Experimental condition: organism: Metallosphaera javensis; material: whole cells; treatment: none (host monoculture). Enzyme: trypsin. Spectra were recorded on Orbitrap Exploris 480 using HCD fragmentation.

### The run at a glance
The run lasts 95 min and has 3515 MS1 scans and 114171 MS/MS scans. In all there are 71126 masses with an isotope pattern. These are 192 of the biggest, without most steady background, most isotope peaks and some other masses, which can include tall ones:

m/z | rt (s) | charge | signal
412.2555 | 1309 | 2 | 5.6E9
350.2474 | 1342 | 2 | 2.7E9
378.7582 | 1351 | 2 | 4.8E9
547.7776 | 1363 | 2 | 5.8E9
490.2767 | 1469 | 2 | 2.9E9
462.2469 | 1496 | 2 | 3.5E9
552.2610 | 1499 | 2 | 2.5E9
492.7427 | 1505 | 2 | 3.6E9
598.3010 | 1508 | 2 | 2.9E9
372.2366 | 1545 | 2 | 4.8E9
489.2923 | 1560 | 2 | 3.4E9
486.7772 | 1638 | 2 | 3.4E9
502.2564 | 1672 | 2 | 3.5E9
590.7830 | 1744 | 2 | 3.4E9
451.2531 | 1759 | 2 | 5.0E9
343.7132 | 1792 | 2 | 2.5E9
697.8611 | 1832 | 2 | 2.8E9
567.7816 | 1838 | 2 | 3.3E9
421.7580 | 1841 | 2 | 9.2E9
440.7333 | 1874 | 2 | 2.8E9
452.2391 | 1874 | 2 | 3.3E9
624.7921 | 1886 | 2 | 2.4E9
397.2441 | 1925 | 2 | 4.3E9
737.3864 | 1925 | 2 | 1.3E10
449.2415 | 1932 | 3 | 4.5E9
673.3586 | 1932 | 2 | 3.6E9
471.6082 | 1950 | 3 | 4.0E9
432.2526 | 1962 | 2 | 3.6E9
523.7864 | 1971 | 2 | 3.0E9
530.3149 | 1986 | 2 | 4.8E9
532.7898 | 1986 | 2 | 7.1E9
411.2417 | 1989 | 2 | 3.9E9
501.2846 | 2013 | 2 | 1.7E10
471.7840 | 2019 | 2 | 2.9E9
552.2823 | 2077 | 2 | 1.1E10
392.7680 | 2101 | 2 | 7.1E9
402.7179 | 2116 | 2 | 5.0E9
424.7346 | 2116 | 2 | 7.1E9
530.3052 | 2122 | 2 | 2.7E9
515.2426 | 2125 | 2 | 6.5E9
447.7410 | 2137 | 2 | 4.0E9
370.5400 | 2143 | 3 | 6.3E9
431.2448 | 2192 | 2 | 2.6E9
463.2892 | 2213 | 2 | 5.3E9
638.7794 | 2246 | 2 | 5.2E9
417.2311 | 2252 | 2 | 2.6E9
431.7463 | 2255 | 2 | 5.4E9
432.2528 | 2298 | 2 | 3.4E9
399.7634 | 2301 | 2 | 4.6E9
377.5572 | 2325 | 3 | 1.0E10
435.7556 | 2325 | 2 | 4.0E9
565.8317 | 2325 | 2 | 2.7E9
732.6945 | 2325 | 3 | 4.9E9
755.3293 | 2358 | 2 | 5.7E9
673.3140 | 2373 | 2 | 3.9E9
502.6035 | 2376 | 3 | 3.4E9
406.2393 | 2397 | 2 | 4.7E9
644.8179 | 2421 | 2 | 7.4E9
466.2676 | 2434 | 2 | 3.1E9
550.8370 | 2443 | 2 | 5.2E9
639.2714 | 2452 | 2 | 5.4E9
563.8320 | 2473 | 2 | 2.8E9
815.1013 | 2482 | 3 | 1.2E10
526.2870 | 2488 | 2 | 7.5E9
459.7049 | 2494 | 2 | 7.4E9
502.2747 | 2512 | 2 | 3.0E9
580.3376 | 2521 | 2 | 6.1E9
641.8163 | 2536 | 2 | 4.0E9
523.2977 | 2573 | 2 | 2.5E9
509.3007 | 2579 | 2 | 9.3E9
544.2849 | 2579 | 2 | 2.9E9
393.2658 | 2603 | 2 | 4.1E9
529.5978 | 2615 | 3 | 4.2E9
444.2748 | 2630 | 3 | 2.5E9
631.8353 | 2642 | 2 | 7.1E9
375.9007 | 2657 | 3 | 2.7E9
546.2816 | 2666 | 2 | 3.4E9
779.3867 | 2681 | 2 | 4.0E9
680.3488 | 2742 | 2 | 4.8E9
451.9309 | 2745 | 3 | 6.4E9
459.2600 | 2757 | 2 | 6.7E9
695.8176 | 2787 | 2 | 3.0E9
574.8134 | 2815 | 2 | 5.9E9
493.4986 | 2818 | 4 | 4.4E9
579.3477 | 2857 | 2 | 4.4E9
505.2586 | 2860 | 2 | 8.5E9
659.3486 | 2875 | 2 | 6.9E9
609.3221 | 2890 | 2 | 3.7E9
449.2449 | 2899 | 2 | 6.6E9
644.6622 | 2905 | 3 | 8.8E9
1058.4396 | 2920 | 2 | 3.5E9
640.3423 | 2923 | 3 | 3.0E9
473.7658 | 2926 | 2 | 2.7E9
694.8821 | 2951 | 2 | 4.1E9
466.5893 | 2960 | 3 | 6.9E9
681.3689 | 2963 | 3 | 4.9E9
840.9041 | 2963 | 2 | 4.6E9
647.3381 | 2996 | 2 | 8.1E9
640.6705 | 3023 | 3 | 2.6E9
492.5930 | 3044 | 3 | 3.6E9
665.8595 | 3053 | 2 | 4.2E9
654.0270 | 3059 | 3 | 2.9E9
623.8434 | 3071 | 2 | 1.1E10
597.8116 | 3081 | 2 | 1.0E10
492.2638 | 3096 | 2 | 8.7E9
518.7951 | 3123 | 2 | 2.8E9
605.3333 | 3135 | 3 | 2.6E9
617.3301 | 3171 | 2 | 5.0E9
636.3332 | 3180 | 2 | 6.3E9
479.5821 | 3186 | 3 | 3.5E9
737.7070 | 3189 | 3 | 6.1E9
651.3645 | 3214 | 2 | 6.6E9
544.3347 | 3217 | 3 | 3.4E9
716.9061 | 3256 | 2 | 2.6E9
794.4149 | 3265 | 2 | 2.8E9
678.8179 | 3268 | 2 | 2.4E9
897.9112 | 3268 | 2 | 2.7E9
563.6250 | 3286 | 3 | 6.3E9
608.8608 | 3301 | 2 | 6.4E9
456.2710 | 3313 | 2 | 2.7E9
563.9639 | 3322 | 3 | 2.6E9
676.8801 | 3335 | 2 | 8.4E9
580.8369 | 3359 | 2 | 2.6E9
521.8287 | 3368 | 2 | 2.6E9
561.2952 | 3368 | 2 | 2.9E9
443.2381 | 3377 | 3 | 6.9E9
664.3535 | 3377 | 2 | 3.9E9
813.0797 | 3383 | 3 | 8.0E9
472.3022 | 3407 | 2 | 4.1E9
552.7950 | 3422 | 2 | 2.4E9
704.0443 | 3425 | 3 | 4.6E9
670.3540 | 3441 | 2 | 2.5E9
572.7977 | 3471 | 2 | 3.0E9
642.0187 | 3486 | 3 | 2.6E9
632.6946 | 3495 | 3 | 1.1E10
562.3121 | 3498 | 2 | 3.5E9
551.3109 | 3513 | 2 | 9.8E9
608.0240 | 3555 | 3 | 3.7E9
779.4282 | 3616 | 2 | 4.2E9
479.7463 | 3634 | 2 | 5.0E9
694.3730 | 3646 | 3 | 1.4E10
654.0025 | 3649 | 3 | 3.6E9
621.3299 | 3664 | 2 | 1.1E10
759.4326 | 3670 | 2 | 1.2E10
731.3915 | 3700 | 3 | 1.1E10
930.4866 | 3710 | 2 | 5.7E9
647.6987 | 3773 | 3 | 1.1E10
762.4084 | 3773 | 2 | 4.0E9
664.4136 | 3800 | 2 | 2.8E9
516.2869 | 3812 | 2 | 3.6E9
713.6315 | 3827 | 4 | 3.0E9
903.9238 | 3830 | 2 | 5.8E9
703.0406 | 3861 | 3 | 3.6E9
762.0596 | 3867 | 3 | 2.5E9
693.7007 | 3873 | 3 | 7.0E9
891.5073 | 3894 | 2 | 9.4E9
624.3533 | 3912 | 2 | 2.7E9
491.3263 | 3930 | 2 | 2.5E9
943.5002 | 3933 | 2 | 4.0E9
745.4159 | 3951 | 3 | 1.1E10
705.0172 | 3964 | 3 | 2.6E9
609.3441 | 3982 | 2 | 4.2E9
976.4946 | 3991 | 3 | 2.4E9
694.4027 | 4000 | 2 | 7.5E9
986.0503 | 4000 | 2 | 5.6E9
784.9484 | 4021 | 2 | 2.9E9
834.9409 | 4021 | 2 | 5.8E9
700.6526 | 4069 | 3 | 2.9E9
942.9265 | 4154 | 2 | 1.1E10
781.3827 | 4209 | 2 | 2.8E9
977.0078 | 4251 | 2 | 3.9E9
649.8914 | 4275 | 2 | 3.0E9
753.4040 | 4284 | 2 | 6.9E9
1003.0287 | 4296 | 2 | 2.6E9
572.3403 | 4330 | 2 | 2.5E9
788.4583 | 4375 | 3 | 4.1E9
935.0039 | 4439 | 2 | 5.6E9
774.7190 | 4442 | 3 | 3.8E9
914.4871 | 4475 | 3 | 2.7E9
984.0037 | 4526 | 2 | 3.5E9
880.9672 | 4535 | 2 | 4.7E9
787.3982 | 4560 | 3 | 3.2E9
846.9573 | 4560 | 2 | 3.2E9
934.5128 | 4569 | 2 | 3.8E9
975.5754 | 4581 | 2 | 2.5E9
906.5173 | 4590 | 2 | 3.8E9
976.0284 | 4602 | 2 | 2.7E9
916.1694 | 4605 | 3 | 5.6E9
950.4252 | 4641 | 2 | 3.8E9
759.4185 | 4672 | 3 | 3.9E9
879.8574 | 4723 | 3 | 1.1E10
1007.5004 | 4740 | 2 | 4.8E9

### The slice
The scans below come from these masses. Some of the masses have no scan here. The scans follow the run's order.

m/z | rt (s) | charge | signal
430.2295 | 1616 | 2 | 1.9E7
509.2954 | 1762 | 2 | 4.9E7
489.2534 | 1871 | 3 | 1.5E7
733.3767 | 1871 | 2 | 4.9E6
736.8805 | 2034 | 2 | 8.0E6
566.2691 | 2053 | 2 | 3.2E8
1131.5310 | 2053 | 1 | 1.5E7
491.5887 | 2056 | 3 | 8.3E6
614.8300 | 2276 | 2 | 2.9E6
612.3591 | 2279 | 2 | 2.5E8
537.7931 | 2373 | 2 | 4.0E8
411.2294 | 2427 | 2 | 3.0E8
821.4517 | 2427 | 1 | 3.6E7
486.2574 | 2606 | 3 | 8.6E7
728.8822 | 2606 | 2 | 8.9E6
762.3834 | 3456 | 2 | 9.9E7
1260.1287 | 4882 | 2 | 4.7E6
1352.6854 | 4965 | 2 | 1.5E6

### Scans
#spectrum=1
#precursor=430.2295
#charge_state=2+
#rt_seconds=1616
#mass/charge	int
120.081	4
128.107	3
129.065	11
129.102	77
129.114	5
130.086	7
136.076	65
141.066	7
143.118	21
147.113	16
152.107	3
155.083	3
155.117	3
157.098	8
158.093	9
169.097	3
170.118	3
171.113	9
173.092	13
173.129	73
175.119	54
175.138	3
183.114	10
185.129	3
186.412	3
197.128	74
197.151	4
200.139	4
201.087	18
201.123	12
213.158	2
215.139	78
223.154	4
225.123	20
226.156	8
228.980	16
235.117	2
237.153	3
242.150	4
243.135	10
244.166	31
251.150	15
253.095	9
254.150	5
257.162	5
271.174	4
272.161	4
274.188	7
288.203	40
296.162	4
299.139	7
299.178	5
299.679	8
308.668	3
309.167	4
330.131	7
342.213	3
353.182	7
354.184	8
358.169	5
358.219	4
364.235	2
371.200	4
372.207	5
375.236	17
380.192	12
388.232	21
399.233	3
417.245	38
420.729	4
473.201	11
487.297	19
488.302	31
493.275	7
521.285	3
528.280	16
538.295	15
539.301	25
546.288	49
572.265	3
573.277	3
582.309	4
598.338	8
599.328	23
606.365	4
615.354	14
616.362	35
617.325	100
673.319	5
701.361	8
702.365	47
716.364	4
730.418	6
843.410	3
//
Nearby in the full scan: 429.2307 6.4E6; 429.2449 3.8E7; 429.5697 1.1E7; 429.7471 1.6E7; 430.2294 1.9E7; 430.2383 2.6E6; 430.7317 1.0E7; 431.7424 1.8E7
Explained peaks:
m/z 175.12: y_1
m/z 288.20: y_2
m/z 417.25: y_3
m/z 546.29: y_4
m/z 617.33: y_5
m/z 309.17: y_5^2
m/z 243.14: b_2
m/z 158.09: y_1-NH3
m/z 271.17: y_2-NH3
m/z 399.23: y_3-H2O
m/z 528.28: y_4-H2O
m/z 225.12: b_2-H2O
m/z 296.16: b_3-H2O
m/z 215.14: a_2
m/z 330.13: int(AEE)
m/z 129.11: R immonium
Ranked matches: {"ELAEEIR": "98%"}

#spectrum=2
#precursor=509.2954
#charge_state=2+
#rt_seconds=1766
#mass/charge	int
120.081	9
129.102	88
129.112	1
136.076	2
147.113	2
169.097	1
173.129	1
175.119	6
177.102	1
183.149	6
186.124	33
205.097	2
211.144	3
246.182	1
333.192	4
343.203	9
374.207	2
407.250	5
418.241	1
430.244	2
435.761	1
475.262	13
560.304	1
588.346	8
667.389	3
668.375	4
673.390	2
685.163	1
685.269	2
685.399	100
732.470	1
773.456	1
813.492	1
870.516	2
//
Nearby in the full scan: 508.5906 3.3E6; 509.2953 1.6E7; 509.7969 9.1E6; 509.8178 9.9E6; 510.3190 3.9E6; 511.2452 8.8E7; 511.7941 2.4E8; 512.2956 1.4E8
Explained peaks:
m/z 175.12: y_1
m/z 418.24: y_4
m/z 475.26: y_5
m/z 588.35: y_6
m/z 685.40: y_7
m/z 343.20: y_7^2
m/z 813.49: y_8
m/z 407.25: y_8^2
m/z 870.52: y_9
m/z 435.76: y_9^2
m/z 205.10: b_2
m/z 333.19: b_3
m/z 430.24: b_4
m/z 667.39: y_7-H2O
m/z 668.38: y_7-NH3
m/z 177.10: a_2
m/z 183.15: int(PI-CO)
m/z 186.12: int(GK)
m/z 211.14: int(PI)
m/z 120.08: F immonium
m/z 129.11: R immonium
Ranked matches: {"FGKPIGTAAR": "99%"}

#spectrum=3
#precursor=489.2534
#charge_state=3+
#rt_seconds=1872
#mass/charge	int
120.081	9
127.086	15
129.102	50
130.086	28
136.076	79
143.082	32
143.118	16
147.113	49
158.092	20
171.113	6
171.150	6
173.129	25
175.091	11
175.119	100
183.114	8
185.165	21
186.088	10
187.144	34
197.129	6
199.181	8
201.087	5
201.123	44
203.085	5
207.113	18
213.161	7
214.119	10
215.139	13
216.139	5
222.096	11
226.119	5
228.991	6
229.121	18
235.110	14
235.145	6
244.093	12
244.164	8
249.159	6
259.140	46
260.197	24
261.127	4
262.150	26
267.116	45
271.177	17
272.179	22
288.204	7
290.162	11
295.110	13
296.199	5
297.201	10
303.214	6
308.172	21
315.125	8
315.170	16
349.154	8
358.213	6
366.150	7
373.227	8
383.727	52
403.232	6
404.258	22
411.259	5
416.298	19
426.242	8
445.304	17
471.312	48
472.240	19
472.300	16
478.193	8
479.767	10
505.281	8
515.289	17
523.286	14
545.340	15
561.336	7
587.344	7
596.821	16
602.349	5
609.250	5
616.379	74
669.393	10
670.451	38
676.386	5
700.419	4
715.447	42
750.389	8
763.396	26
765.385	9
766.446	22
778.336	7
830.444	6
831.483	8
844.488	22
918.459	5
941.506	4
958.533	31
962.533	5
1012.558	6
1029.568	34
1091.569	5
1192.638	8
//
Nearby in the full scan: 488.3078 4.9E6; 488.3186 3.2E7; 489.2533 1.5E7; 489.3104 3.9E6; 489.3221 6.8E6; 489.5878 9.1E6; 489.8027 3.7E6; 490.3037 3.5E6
Explained peaks:
m/z 147.11: y_1
m/z 303.21: y_2
m/z 416.30: y_3
m/z 545.34: y_4
m/z 616.38: y_5
m/z 715.45: y_6
m/z 844.49: y_7
m/z 958.53: y_8
m/z 479.77: y_8^2
m/z 1029.57: y_9
m/z 515.29: y_9^2
m/z 1192.64: y_10
m/z 596.82: y_10^2
m/z 143.08: b_2
m/z 129.10: y_1-H2O
m/z 130.09: y_1-NH3
m/z 941.51: y_8-NH3
m/z 349.15: int(YAN)
m/z 366.15: int(AMY)
m/z 478.19: int(YANE)
m/z 136.08: Y immonium
Ranked matches: {"AAMYANEVAEIRK": "99%"}

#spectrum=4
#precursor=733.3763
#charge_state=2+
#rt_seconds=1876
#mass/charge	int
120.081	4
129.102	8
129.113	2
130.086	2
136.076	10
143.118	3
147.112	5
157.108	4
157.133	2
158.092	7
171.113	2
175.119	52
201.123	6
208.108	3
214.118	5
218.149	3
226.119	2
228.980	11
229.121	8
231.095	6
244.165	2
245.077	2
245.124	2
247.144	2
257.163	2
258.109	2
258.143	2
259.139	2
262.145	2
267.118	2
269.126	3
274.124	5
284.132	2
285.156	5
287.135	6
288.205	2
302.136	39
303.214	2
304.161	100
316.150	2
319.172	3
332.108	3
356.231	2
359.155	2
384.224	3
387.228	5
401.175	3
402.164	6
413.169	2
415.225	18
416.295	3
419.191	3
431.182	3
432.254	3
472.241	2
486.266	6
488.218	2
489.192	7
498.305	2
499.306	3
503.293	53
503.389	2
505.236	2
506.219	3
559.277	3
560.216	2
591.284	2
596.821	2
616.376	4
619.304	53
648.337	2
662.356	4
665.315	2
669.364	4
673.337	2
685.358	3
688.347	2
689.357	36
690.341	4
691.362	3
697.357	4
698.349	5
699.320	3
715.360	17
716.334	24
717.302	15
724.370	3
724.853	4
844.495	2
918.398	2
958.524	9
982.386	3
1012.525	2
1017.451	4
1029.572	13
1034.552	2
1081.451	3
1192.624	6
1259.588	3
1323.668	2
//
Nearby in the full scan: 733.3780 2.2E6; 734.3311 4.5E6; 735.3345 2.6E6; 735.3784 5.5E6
Same neutral mass as scan 3, in a different charge state and at about the same time. Recurring here: scan 3's y_2, y_3, y_5, y_7, y_8, y_9, y_10 and y_10^2.
Explained peaks:
m/z 147.11: y_1
m/z 303.21: y_2
m/z 416.30: y_3
m/z 616.38: y_5
m/z 844.50: y_7
m/z 958.52: y_8
m/z 1029.57: y_9
m/z 1192.62: y_10
m/z 596.82: y_10^2
m/z 1323.67: y_11
m/z 274.12: b_3
m/z 129.10: y_1-H2O
m/z 130.09: y_1-NH3
m/z 1012.53: y_9-NH3
m/z 689.36: y_12-NH3^2
m/z 724.37: parent-H2O^2
m/z 724.85: parent-NH3^2
m/z 129.11: R immonium
m/z 136.08: Y immonium
Ranked matches: {"AAMYANEVAEIRK": "99%"}

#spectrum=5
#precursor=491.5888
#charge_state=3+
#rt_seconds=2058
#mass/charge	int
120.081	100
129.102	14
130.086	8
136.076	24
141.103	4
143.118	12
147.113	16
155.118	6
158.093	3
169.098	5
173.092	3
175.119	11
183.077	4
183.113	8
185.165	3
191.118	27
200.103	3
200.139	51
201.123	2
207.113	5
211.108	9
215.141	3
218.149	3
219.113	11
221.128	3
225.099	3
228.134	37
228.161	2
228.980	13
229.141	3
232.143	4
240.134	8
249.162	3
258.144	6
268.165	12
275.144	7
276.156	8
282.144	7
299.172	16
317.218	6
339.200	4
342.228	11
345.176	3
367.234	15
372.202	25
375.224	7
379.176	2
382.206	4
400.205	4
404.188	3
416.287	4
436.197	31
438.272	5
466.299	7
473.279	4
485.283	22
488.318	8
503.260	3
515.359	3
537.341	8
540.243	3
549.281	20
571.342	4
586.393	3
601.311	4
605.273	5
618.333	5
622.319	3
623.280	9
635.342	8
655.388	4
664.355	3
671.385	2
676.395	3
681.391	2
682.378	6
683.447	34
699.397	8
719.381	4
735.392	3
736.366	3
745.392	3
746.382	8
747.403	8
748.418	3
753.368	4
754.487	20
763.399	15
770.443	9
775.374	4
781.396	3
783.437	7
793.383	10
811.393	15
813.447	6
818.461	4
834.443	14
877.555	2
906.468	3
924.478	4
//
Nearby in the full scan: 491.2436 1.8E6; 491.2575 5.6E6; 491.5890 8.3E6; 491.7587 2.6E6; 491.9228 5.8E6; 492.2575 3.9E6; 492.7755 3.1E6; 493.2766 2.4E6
Explained peaks:
m/z 175.12: y_1
m/z 232.14: y_2
m/z 379.18: y_3
m/z 436.20: y_4
m/z 549.28: y_5
m/z 275.14: y_5^2
m/z 719.38: y_7
m/z 540.24: b_5
m/z 811.39: b_8
m/z 924.48: b_9
m/z 158.09: y_1-NH3
m/z 372.20: y_4-CH4SO
m/z 485.28: y_5-CH4SO
m/z 655.39: y_7-CH4SO
m/z 211.11: b_2-H2O
m/z 623.28: b_6-H2O
m/z 736.37: b_7-H2O
m/z 793.38: b_8-H2O
m/z 906.47: b_9-H2O
m/z 201.12: a_2
Ranked matches: {"EVSHSTLGILGM[Oxidation]GR": "99%"}

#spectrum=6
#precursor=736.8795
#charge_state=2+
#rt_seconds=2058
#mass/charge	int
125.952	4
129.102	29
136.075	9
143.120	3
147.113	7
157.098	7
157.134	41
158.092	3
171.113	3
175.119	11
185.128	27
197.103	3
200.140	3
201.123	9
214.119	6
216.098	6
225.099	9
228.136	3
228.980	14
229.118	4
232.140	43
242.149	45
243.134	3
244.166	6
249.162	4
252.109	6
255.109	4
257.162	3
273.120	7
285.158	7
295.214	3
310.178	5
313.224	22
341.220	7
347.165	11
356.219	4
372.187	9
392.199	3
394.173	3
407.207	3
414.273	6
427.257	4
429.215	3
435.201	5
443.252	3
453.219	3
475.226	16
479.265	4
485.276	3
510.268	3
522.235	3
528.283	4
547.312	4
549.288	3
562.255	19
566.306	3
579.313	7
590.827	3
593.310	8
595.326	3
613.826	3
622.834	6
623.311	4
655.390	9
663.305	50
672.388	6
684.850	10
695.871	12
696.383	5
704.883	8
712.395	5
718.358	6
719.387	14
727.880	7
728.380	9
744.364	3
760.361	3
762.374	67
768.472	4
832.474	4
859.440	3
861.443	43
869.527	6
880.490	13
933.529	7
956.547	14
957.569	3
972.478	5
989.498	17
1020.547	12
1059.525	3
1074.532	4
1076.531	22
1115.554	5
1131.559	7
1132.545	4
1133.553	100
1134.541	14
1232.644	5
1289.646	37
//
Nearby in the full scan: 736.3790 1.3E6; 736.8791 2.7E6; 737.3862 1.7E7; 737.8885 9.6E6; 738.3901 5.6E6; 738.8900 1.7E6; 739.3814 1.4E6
The same neutral mass as scan 5, at another charge and at about the same time. Shared peaks include that scan's y_1, y_2, y_5 and y_7.
Explained peaks:
m/z 175.12: y_1
m/z 232.14: y_2
m/z 549.29: y_5
m/z 719.39: y_7
m/z 832.47: y_8
m/z 933.53: y_9
m/z 1020.55: y_10
m/z 579.31: y_11^2
m/z 622.83: y_12^2
m/z 229.12: b_2
m/z 158.09: y_1-NH3
m/z 655.39: y_7-CH4SO
m/z 768.47: y_8-CH4SO
m/z 869.53: y_9-CH4SO
m/z 547.31: y_11-CH4SO^2
m/z 590.83: y_12-CH4SO^2
m/z 613.83: y_12-H2O^2
m/z 435.20: b_4-H2O
m/z 522.24: b_5-H2O
m/z 201.12: a_2
m/z 704.88: parent-CH4SO^2
m/z 727.88: parent-H2O^2
m/z 728.38: parent-NH3^2
Ranked matches: {"EVSHSTLGILGM[Oxidation]GR": "90%"}
Probably mixed in: AIGVGSQVVTSQDGR (2+, m/z 737.39): b_2 185.13, b_3 242.15, b_4 341.22, y_4 475.23, b_6 485.28, y_5 562.26, y_6 663.31, b_8 712.40, y_7 762.37, y_8 861.44, y_9 989.50, y_10 1076.53, y_11 1133.55, y_13 1289.65

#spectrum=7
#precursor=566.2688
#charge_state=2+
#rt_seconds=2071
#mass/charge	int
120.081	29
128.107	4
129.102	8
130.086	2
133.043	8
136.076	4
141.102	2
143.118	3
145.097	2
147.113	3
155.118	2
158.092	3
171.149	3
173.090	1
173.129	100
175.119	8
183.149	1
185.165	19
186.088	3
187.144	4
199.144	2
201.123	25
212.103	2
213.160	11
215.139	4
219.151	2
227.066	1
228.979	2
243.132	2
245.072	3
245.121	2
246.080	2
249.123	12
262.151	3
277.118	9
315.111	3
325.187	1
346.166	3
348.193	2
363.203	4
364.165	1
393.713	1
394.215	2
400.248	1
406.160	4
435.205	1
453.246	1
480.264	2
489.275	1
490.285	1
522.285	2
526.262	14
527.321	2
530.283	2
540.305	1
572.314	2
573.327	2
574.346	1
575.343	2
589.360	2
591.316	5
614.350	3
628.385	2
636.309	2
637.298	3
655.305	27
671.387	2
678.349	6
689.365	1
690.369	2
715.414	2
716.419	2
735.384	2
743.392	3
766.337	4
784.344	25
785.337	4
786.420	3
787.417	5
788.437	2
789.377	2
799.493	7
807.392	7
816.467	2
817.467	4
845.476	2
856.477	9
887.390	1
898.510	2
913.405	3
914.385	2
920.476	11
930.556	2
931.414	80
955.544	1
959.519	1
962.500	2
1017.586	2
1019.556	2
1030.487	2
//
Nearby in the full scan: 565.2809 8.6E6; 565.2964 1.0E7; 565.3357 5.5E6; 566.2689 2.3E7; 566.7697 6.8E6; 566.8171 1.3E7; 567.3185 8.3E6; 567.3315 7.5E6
Explained peaks:
m/z 175.12: y_1
m/z 262.15: y_2
m/z 526.26: y_4
m/z 655.31: y_5
m/z 784.34: y_6
m/z 931.41: y_7
m/z 1030.49: y_8
m/z 201.12: b_2
m/z 348.19: b_3
m/z 158.09: y_1-NH3
m/z 245.12: y_2-NH3
m/z 637.30: y_5-H2O
m/z 766.34: y_6-H2O
m/z 913.41: y_7-H2O
m/z 914.39: y_7-NH3
m/z 173.13: a_2
m/z 249.12: int(FE-CO)
m/z 277.12: int(FE)
m/z 406.16: int(FEE)
m/z 120.08: F immonium
m/z 136.08: Y immonium
Ranked matches: {"TVFEEYTSR": "99%"}
Probably mixed in: IVIESPM[Oxidation]VTK (2+, m/z 566.82): y_1 147.11, b_2 213.16, y_5 591.32, y_6 678.35, y_7 807.39, y_8 920.48

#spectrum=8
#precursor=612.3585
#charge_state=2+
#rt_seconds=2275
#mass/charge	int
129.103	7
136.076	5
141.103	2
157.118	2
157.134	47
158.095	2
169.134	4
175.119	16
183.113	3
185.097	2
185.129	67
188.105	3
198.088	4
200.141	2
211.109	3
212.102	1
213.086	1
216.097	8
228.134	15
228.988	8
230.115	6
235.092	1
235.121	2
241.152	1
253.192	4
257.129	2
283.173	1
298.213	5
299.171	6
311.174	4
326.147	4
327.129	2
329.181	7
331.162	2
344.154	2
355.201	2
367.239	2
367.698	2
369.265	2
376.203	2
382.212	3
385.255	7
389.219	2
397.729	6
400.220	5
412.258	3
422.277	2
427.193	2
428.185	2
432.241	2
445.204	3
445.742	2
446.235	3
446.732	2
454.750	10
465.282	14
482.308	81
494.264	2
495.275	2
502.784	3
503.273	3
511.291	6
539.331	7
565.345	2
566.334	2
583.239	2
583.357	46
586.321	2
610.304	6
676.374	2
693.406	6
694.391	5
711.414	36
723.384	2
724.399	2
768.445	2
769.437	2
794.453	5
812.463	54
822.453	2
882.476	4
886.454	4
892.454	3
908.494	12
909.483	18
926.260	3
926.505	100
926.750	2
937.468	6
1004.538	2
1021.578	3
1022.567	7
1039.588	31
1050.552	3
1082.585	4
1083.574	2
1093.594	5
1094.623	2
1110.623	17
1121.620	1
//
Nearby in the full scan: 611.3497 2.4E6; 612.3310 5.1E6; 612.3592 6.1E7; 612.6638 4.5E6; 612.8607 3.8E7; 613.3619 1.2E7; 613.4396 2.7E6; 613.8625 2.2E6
Explained peaks:
m/z 175.12: y_1
m/z 385.26: y_3
m/z 482.31: y_4
m/z 583.36: y_5
m/z 711.41: y_6
m/z 812.46: y_7
m/z 926.51: y_8
m/z 1039.59: y_9
m/z 1110.62: y_10
m/z 185.13: b_2
m/z 298.21: b_3
m/z 412.26: b_4
m/z 158.10: y_1-NH3
m/z 465.28: y_4-NH3
m/z 565.35: y_5-H2O
m/z 566.33: y_5-NH3
m/z 283.17: y_5-H2O^2
m/z 693.41: y_6-H2O
m/z 694.39: y_6-NH3
m/z 794.45: y_7-H2O
m/z 397.73: y_7-H2O^2
m/z 908.49: y_8-H2O
m/z 909.48: y_8-NH3
m/z 454.75: y_8-H2O^2
m/z 1021.58: y_9-H2O
m/z 1022.57: y_9-NH3
m/z 511.29: y_9-H2O^2
m/z 1093.59: y_10-NH3
m/z 724.40: b_7-H2O
m/z 157.13: a_2
m/z 188.11: int(NT-CO)
m/z 198.09: int(NT-H2O)
m/z 200.14: int(IN-CO)
m/z 212.10: int(TQ-H2O)
m/z 216.10: int(NT)
m/z 228.13: int(IN)
m/z 230.12: int(TQ)
m/z 299.17: int(AIN)
m/z 326.15: int(NTQ-H2O)
m/z 329.18: int(INT)
m/z 331.16: int(TQT)
m/z 344.15: int(NTQ)
m/z 400.22: int(AINT)
m/z 445.20: int(NTQT)
Ranked matches: {"IAINTQTPPIR": "99%"}

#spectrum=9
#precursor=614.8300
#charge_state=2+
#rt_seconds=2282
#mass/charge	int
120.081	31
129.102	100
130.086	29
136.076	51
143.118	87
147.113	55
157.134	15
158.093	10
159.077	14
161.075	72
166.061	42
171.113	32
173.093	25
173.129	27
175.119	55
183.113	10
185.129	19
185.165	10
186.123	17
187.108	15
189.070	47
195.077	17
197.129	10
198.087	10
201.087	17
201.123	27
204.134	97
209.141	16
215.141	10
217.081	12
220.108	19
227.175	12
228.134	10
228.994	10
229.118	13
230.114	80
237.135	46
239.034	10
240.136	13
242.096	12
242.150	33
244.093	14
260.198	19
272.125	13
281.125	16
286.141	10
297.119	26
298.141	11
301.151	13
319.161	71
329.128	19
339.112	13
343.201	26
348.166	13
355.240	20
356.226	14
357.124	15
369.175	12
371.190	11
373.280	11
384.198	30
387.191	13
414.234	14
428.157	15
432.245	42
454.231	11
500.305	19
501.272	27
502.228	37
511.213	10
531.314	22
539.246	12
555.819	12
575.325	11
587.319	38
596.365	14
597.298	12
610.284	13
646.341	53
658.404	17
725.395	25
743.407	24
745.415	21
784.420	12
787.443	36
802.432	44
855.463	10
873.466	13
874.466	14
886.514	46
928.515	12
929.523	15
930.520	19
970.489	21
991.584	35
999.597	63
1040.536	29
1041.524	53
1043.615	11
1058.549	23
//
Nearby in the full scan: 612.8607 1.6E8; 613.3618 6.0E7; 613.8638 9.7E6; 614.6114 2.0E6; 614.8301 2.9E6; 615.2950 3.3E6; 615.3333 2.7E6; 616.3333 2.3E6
Explained peaks:
m/z 147.11: y_1
m/z 204.13: y_2
m/z 319.16: y_3
m/z 432.25: y_4
m/z 531.31: y_5
m/z 646.34: y_6
m/z 745.42: y_7
m/z 802.43: y_8
m/z 873.47: y_9
m/z 1058.55: y_11
m/z 171.11: b_2
m/z 242.15: b_3
m/z 129.10: y_1-H2O
m/z 130.09: y_1-NH3
m/z 186.12: y_2-H2O
m/z 187.11: y_2-NH3
m/z 301.15: y_3-H2O
m/z 414.23: y_4-H2O
m/z 784.42: y_8-H2O
m/z 855.46: y_9-H2O
m/z 970.49: y_10-NH3
m/z 1040.54: y_11-H2O
m/z 1041.52: y_11-NH3
m/z 143.12: a_2
m/z 228.13: int(AGV)
m/z 272.13: int(GVD)
m/z 286.14: int(IN[Deamidated]G)
m/z 371.19: int(GVDV)
m/z 874.47: y_9 13C
Ranked matches: {"GIANAGVDVIN[Deamidated]GK": "99%"}

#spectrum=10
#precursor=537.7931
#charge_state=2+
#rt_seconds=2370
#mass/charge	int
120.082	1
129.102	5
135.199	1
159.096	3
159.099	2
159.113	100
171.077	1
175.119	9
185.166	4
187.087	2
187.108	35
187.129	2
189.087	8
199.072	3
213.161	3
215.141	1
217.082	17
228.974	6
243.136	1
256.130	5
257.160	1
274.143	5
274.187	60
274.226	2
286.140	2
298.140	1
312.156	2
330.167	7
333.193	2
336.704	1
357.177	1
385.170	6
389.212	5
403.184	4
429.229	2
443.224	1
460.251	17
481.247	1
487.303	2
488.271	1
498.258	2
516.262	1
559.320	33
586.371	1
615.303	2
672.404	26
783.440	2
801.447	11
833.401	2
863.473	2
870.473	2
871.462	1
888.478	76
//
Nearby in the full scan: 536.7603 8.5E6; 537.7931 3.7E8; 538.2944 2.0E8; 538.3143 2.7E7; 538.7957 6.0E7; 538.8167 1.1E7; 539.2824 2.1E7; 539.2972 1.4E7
Explained peaks: nothing assigned
Ranked matches: not identified

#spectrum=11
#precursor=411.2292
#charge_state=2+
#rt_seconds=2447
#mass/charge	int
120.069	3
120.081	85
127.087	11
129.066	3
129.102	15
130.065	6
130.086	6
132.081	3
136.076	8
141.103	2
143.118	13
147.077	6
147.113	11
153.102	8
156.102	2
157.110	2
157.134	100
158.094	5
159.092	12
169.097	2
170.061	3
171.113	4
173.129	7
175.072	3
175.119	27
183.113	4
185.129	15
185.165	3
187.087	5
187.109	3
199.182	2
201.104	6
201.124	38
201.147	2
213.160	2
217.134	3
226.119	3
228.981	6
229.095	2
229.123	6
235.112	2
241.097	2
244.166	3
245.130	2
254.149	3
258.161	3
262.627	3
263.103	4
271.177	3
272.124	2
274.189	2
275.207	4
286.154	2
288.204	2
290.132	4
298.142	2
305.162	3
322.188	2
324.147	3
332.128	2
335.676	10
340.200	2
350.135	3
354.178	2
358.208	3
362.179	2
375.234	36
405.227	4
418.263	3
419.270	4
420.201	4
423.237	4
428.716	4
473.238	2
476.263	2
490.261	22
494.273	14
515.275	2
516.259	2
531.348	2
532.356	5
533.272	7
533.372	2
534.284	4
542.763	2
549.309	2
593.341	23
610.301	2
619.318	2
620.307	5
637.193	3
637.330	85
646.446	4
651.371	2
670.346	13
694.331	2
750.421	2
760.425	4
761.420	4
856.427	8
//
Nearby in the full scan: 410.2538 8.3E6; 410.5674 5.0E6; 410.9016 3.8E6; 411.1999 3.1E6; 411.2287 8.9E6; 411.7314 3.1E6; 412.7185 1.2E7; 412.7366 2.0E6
Explained peaks:
m/z 175.12: y_1
m/z 288.20: y_2
m/z 375.23: y_3
m/z 490.26: y_4
m/z 637.33: y_5
m/z 750.42: y_6
m/z 185.13: b_2
m/z 157.11: y_1-H2O
m/z 158.09: y_1-NH3
m/z 271.18: y_2-NH3
m/z 358.21: y_3-NH3
m/z 473.24: y_4-NH3
m/z 619.32: y_5-H2O
m/z 620.31: y_5-NH3
m/z 157.13: a_2
m/z 173.13: int(SI-CO)
m/z 183.11: int(SI-H2O)
m/z 201.12: int(SI)
m/z 263.10: int(FD)
m/z 350.14: int(FDS)
m/z 120.08: F immonium
Ranked matches: {"AIFDSIR": "95%"}

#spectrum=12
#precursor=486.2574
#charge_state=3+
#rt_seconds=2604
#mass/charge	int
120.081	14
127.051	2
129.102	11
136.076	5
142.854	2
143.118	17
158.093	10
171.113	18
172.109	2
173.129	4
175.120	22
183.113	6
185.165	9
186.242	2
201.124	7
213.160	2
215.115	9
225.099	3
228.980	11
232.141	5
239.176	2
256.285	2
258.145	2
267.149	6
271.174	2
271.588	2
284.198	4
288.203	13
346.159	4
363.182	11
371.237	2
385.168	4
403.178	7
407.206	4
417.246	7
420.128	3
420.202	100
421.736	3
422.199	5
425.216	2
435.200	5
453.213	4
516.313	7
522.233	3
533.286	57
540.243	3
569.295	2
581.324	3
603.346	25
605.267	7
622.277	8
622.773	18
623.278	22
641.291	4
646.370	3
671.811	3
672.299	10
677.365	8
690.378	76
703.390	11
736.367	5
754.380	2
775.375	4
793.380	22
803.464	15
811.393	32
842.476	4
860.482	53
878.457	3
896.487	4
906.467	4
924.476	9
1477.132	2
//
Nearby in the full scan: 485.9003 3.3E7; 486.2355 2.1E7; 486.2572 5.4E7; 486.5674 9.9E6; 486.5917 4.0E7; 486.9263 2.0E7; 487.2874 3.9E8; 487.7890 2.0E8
Compared with scan 6, this peptide measures about 15.99 Da lighter. The peaks in common include that scan's y_1 and y_2. Moved by the same mass: that scan's y_5 to 533.29, y_7 to 703.39.
Explained peaks:
m/z 175.12: y_1
m/z 232.14: y_2
m/z 363.18: y_3
m/z 420.20: y_4
m/z 533.29: y_5
m/z 267.15: y_5^2
m/z 646.37: y_6
m/z 703.39: y_7
m/z 453.21: b_4
m/z 540.24: b_5
m/z 641.29: b_6
m/z 754.38: b_7
m/z 811.39: b_8
m/z 924.48: b_9
m/z 158.09: y_1-NH3
m/z 215.12: y_2-NH3
m/z 346.16: y_3-NH3
m/z 403.18: y_4-NH3
m/z 435.20: b_4-H2O
m/z 522.23: b_5-H2O
m/z 623.28: b_6-H2O
m/z 736.37: b_7-H2O
m/z 793.38: b_8-H2O
m/z 906.47: b_9-H2O
m/z 201.12: a_2
m/z 425.22: a_4
m/z 896.49: a_9
m/z 143.12: int(LG-CO)
m/z 171.11: int(LG)
m/z 225.10: int(SH)
m/z 284.20: int(LGI)
Ranked matches: {"EVSHSTLGILGMGR": "99%"}

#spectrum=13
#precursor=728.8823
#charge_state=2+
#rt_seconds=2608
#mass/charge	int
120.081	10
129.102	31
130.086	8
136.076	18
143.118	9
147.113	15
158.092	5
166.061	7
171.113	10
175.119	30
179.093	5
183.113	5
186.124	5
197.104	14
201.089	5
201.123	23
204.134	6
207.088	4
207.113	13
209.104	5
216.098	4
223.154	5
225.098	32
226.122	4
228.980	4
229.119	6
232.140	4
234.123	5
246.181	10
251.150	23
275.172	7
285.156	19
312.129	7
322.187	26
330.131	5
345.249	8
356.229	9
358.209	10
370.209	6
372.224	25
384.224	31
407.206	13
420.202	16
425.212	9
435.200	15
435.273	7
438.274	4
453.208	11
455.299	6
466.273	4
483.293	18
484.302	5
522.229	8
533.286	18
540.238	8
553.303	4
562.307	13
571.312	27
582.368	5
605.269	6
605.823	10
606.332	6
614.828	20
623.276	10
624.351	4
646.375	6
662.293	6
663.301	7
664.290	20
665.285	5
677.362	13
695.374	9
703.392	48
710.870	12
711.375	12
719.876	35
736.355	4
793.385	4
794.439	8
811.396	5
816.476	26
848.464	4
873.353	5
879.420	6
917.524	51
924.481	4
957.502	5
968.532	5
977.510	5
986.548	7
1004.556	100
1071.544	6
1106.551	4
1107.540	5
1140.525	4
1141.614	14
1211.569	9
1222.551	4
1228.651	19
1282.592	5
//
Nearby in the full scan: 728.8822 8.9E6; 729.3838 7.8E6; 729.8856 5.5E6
The same neutral mass as scan 12, at another charge and at about the same time. Shared peaks include that scan's b_8, b_9, y_1, y_2, y_4, y_5, y_6 and y_7.
Explained peaks:
m/z 175.12: y_1
m/z 232.14: y_2
m/z 420.20: y_4
m/z 533.29: y_5
m/z 646.38: y_6
m/z 703.39: y_7
m/z 816.48: y_8
m/z 917.52: y_9
m/z 1004.56: y_10
m/z 1141.61: y_11
m/z 571.31: y_11^2
m/z 1228.65: y_12
m/z 614.83: y_12^2
m/z 229.12: b_2
m/z 453.21: b_4
m/z 540.24: b_5
m/z 811.40: b_8
m/z 924.48: b_9
m/z 158.09: y_1-NH3
m/z 986.55: y_10-H2O
m/z 562.31: y_11-H2O^2
m/z 605.82: y_12-H2O^2
m/z 435.20: b_4-H2O
m/z 522.23: b_5-H2O
m/z 623.28: b_6-H2O
m/z 793.39: b_8-H2O
m/z 201.12: a_2
m/z 425.21: a_4
m/z 719.88: parent-H2O^2
m/z 143.12: int(LG-CO)
m/z 171.11: int(LG)
m/z 197.10: int(SH-CO)
m/z 207.09: int(SH-H2O)
m/z 225.10: int(SH)
m/z 312.13: int(SHS)
Ranked matches: {"EVSHSTLGILGMGR": "99%"}

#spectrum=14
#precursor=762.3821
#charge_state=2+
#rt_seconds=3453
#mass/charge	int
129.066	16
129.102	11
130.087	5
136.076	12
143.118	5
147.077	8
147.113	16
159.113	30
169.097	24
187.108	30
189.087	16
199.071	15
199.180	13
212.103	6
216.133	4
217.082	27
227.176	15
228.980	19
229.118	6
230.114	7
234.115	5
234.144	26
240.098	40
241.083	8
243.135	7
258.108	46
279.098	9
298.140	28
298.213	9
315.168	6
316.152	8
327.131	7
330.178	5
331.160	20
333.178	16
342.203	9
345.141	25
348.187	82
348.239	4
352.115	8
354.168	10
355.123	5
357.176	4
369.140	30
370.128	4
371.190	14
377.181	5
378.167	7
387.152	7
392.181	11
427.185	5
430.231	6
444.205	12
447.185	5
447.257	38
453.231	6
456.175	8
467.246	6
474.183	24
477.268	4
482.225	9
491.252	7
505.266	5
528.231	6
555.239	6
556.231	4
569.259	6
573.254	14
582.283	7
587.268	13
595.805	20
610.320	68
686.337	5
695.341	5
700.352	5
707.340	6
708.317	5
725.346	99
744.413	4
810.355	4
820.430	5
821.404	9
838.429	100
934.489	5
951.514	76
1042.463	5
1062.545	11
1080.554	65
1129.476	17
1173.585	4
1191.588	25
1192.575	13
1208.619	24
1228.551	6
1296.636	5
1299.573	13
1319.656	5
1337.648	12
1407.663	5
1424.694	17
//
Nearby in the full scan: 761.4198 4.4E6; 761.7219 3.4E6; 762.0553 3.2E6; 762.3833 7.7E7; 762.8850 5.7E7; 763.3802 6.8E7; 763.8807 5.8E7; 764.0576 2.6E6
Explained peaks:
m/z 147.11: y_1
m/z 234.14: y_2
m/z 348.19: y_3
m/z 447.26: y_4
m/z 610.32: y_5
m/z 725.35: y_6
m/z 838.43: y_7
m/z 951.51: y_8
m/z 1080.55: y_9
m/z 1208.62: y_10
m/z 1337.65: y_11
m/z 1424.69: y_12
m/z 187.11: b_2
m/z 316.15: b_3
m/z 444.21: b_4
m/z 573.25: b_5
m/z 686.34: b_6
m/z 129.10: y_1-H2O
m/z 130.09: y_1-NH3
m/z 216.13: y_2-H2O
m/z 330.18: y_3-H2O
m/z 331.16: y_3-NH3
m/z 430.23: y_4-NH3
m/z 707.34: y_6-H2O
m/z 708.32: y_6-NH3
m/z 354.17: y_6-H2O^2
m/z 820.43: y_7-H2O
m/z 821.40: y_7-NH3
m/z 934.49: y_8-NH3
m/z 1062.55: y_9-H2O
m/z 1191.59: y_10-NH3
m/z 595.81: y_10-H2O^2
m/z 1319.66: y_11-H2O
m/z 1407.66: y_12-NH3
m/z 169.10: b_2-H2O
m/z 298.14: b_3-H2O
m/z 427.19: b_4-NH3
m/z 555.24: b_5-H2O
m/z 556.23: b_5-NH3
m/z 159.11: a_2
m/z 189.09: int(SE-CO)
m/z 199.07: int(SE-H2O)
m/z 199.18: int(LL-CO)
m/z 217.08: int(SE)
m/z 227.18: int(LL)
m/z 229.12: int(LD)
m/z 230.11: int(EQ-CO)
m/z 240.10: int(EQ-H2O)
m/z 243.14: int(EL)
m/z 258.11: int(EQ)
m/z 279.10: int(DY)
m/z 327.13: int(SEQ-H2O)
m/z 342.20: int(LLD)
m/z 345.14: int(SEQ)
m/z 369.14: int(EQE-H2O)
m/z 371.19: int(QEL)
m/z 377.18: int(YVN)
m/z 378.17: int(DYV)
m/z 387.15: int(EQE)
m/z 392.18: int(LDY)
m/z 474.18: int(SEQE)
m/z 491.25: int(LDYV)
m/z 505.27: int(LLDY)
m/z 136.08: Y immonium
Ranked matches: {"VSEQELLDYVNSK": "99%"}

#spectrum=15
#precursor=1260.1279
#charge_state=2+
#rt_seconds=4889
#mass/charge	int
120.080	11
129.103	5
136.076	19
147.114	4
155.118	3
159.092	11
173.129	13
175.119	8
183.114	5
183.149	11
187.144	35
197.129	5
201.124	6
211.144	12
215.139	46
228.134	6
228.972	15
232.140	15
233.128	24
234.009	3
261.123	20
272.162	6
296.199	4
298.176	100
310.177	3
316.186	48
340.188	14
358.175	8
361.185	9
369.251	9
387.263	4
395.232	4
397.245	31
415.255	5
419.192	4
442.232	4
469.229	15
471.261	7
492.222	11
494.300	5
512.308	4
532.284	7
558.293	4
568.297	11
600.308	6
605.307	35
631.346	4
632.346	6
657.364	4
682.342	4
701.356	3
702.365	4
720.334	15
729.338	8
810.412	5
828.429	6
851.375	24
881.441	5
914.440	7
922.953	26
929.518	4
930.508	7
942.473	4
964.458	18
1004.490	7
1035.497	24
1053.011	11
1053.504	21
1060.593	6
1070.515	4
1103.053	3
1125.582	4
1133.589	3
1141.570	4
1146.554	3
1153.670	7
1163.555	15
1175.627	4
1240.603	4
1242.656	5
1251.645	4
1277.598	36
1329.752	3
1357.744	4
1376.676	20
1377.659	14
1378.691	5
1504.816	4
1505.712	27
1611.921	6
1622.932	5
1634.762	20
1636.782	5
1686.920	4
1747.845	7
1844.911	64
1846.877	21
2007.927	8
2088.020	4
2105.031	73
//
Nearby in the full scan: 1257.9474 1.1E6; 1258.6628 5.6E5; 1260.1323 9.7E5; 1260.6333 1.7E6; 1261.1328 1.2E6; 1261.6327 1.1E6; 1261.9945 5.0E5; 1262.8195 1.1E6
Explained peaks: nothing assigned
Ranked matches: unidentified

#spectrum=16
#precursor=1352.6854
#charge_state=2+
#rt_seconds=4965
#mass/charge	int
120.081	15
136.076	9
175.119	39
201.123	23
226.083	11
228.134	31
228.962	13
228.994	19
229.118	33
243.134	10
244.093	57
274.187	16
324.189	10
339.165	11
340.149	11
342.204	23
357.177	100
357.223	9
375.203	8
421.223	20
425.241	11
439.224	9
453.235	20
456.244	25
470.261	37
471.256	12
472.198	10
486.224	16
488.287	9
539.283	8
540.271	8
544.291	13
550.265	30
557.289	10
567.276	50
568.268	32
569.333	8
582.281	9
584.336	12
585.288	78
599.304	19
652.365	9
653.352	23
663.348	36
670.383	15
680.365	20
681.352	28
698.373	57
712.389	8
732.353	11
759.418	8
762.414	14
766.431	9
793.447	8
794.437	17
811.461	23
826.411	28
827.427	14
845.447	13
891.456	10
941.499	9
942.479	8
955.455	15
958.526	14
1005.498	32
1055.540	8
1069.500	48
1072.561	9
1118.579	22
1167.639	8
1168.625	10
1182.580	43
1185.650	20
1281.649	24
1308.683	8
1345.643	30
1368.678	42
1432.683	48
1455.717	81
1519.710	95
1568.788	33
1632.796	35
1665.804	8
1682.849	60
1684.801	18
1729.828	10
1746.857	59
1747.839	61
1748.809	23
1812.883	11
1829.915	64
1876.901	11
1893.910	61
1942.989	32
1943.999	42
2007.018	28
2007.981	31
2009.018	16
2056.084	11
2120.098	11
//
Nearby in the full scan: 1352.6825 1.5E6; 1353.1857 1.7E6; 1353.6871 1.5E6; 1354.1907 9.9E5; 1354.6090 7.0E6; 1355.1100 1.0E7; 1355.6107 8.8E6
Explained peaks:
m/z 175.12: y_1
m/z 274.19: y_2
m/z 421.22: y_3
m/z 550.27: y_4
m/z 663.35: y_5
m/z 826.41: y_6
m/z 955.46: y_7
m/z 1069.50: y_8
m/z 1182.58: y_9
m/z 1345.64: y_10
m/z 1432.68: y_11
m/z 1519.71: y_12
m/z 1632.80: y_13
m/z 1746.86: y_14
m/z 1893.91: y_15
m/z 2007.02: y_16
m/z 2120.10: y_17
m/z 229.12: b_2
m/z 342.20: b_3
m/z 456.24: b_4
m/z 585.29: b_5
m/z 698.37: b_6
m/z 811.46: b_7
m/z 958.53: b_8
m/z 1072.56: b_9
m/z 1185.65: b_10
m/z 357.22: y_3-CH4SO
m/z 762.41: y_6-CH4SO
m/z 891.46: y_7-CH4SO
m/z 1005.50: y_8-CH4SO
m/z 1118.58: y_9-CH4SO
m/z 1281.65: y_10-CH4SO
m/z 1368.68: y_11-CH4SO
m/z 1455.72: y_12-CH4SO
m/z 1568.79: y_13-CH4SO
m/z 1682.85: y_14-CH4SO
m/z 1729.83: y_14-NH3
m/z 1829.92: y_15-CH4SO
m/z 1876.90: y_15-NH3
m/z 1942.99: y_16-CH4SO
m/z 2056.08: y_17-CH4SO
m/z 324.19: b_3-H2O
m/z 439.22: b_4-NH3
m/z 567.28: b_5-H2O
m/z 568.27: b_5-NH3
m/z 680.37: b_6-H2O
m/z 681.35: b_6-NH3
m/z 793.45: b_7-H2O
m/z 794.44: b_7-NH3
m/z 941.50: b_8-NH3
m/z 1055.54: b_9-NH3
m/z 1167.64: b_10-H2O
m/z 1168.63: b_10-NH3
m/z 201.12: a_2
m/z 557.29: a_5
m/z 226.08: int(NE-H2O)
m/z 228.13: int(IN)
m/z 243.13: int(EL)
m/z 244.09: int(NE)
m/z 339.17: int(INE-H2O)
m/z 357.18: int(INE)
m/z 375.20: int(LFN)
m/z 470.26: int(INEL)
m/z 488.29: int(LLFN)
m/z 120.08: F immonium
m/z 136.08: Y immonium
m/z 1944.00: y_16-CH4SO 13C
Ranked matches: {"EVINELLFNLSSYINEYLEM[Oxidation]VR": "99%"}

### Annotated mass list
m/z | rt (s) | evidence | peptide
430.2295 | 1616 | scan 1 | ELAEEIR
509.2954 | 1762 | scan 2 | FGKPIGTAAR
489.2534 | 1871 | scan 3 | AAMYANEVAEIRK
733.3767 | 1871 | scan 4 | AAMYANEVAEIRK
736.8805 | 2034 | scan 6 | EVSHSTLGILGM[Oxidation]GR
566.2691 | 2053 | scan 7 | TVFEEYTSR
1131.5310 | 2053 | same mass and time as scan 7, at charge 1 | TVFEEYTSR
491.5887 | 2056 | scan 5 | EVSHSTLGILGM[Oxidation]GR
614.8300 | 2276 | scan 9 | GIANAGVDVIN[Deamidated]GK
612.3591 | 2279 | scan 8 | IAINTQTPPIR
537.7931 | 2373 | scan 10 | unlabelled
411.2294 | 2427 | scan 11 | AIFDSIR
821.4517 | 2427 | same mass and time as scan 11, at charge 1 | AIFDSIR
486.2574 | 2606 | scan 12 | EVSHSTLGILGMGR
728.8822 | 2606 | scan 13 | EVSHSTLGILGMGR
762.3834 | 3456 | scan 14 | VSEQELLDYVNSK
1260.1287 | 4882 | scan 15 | unlabelled
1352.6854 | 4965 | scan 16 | EVINELLFNLSSYINEYLEM[Oxidation]VR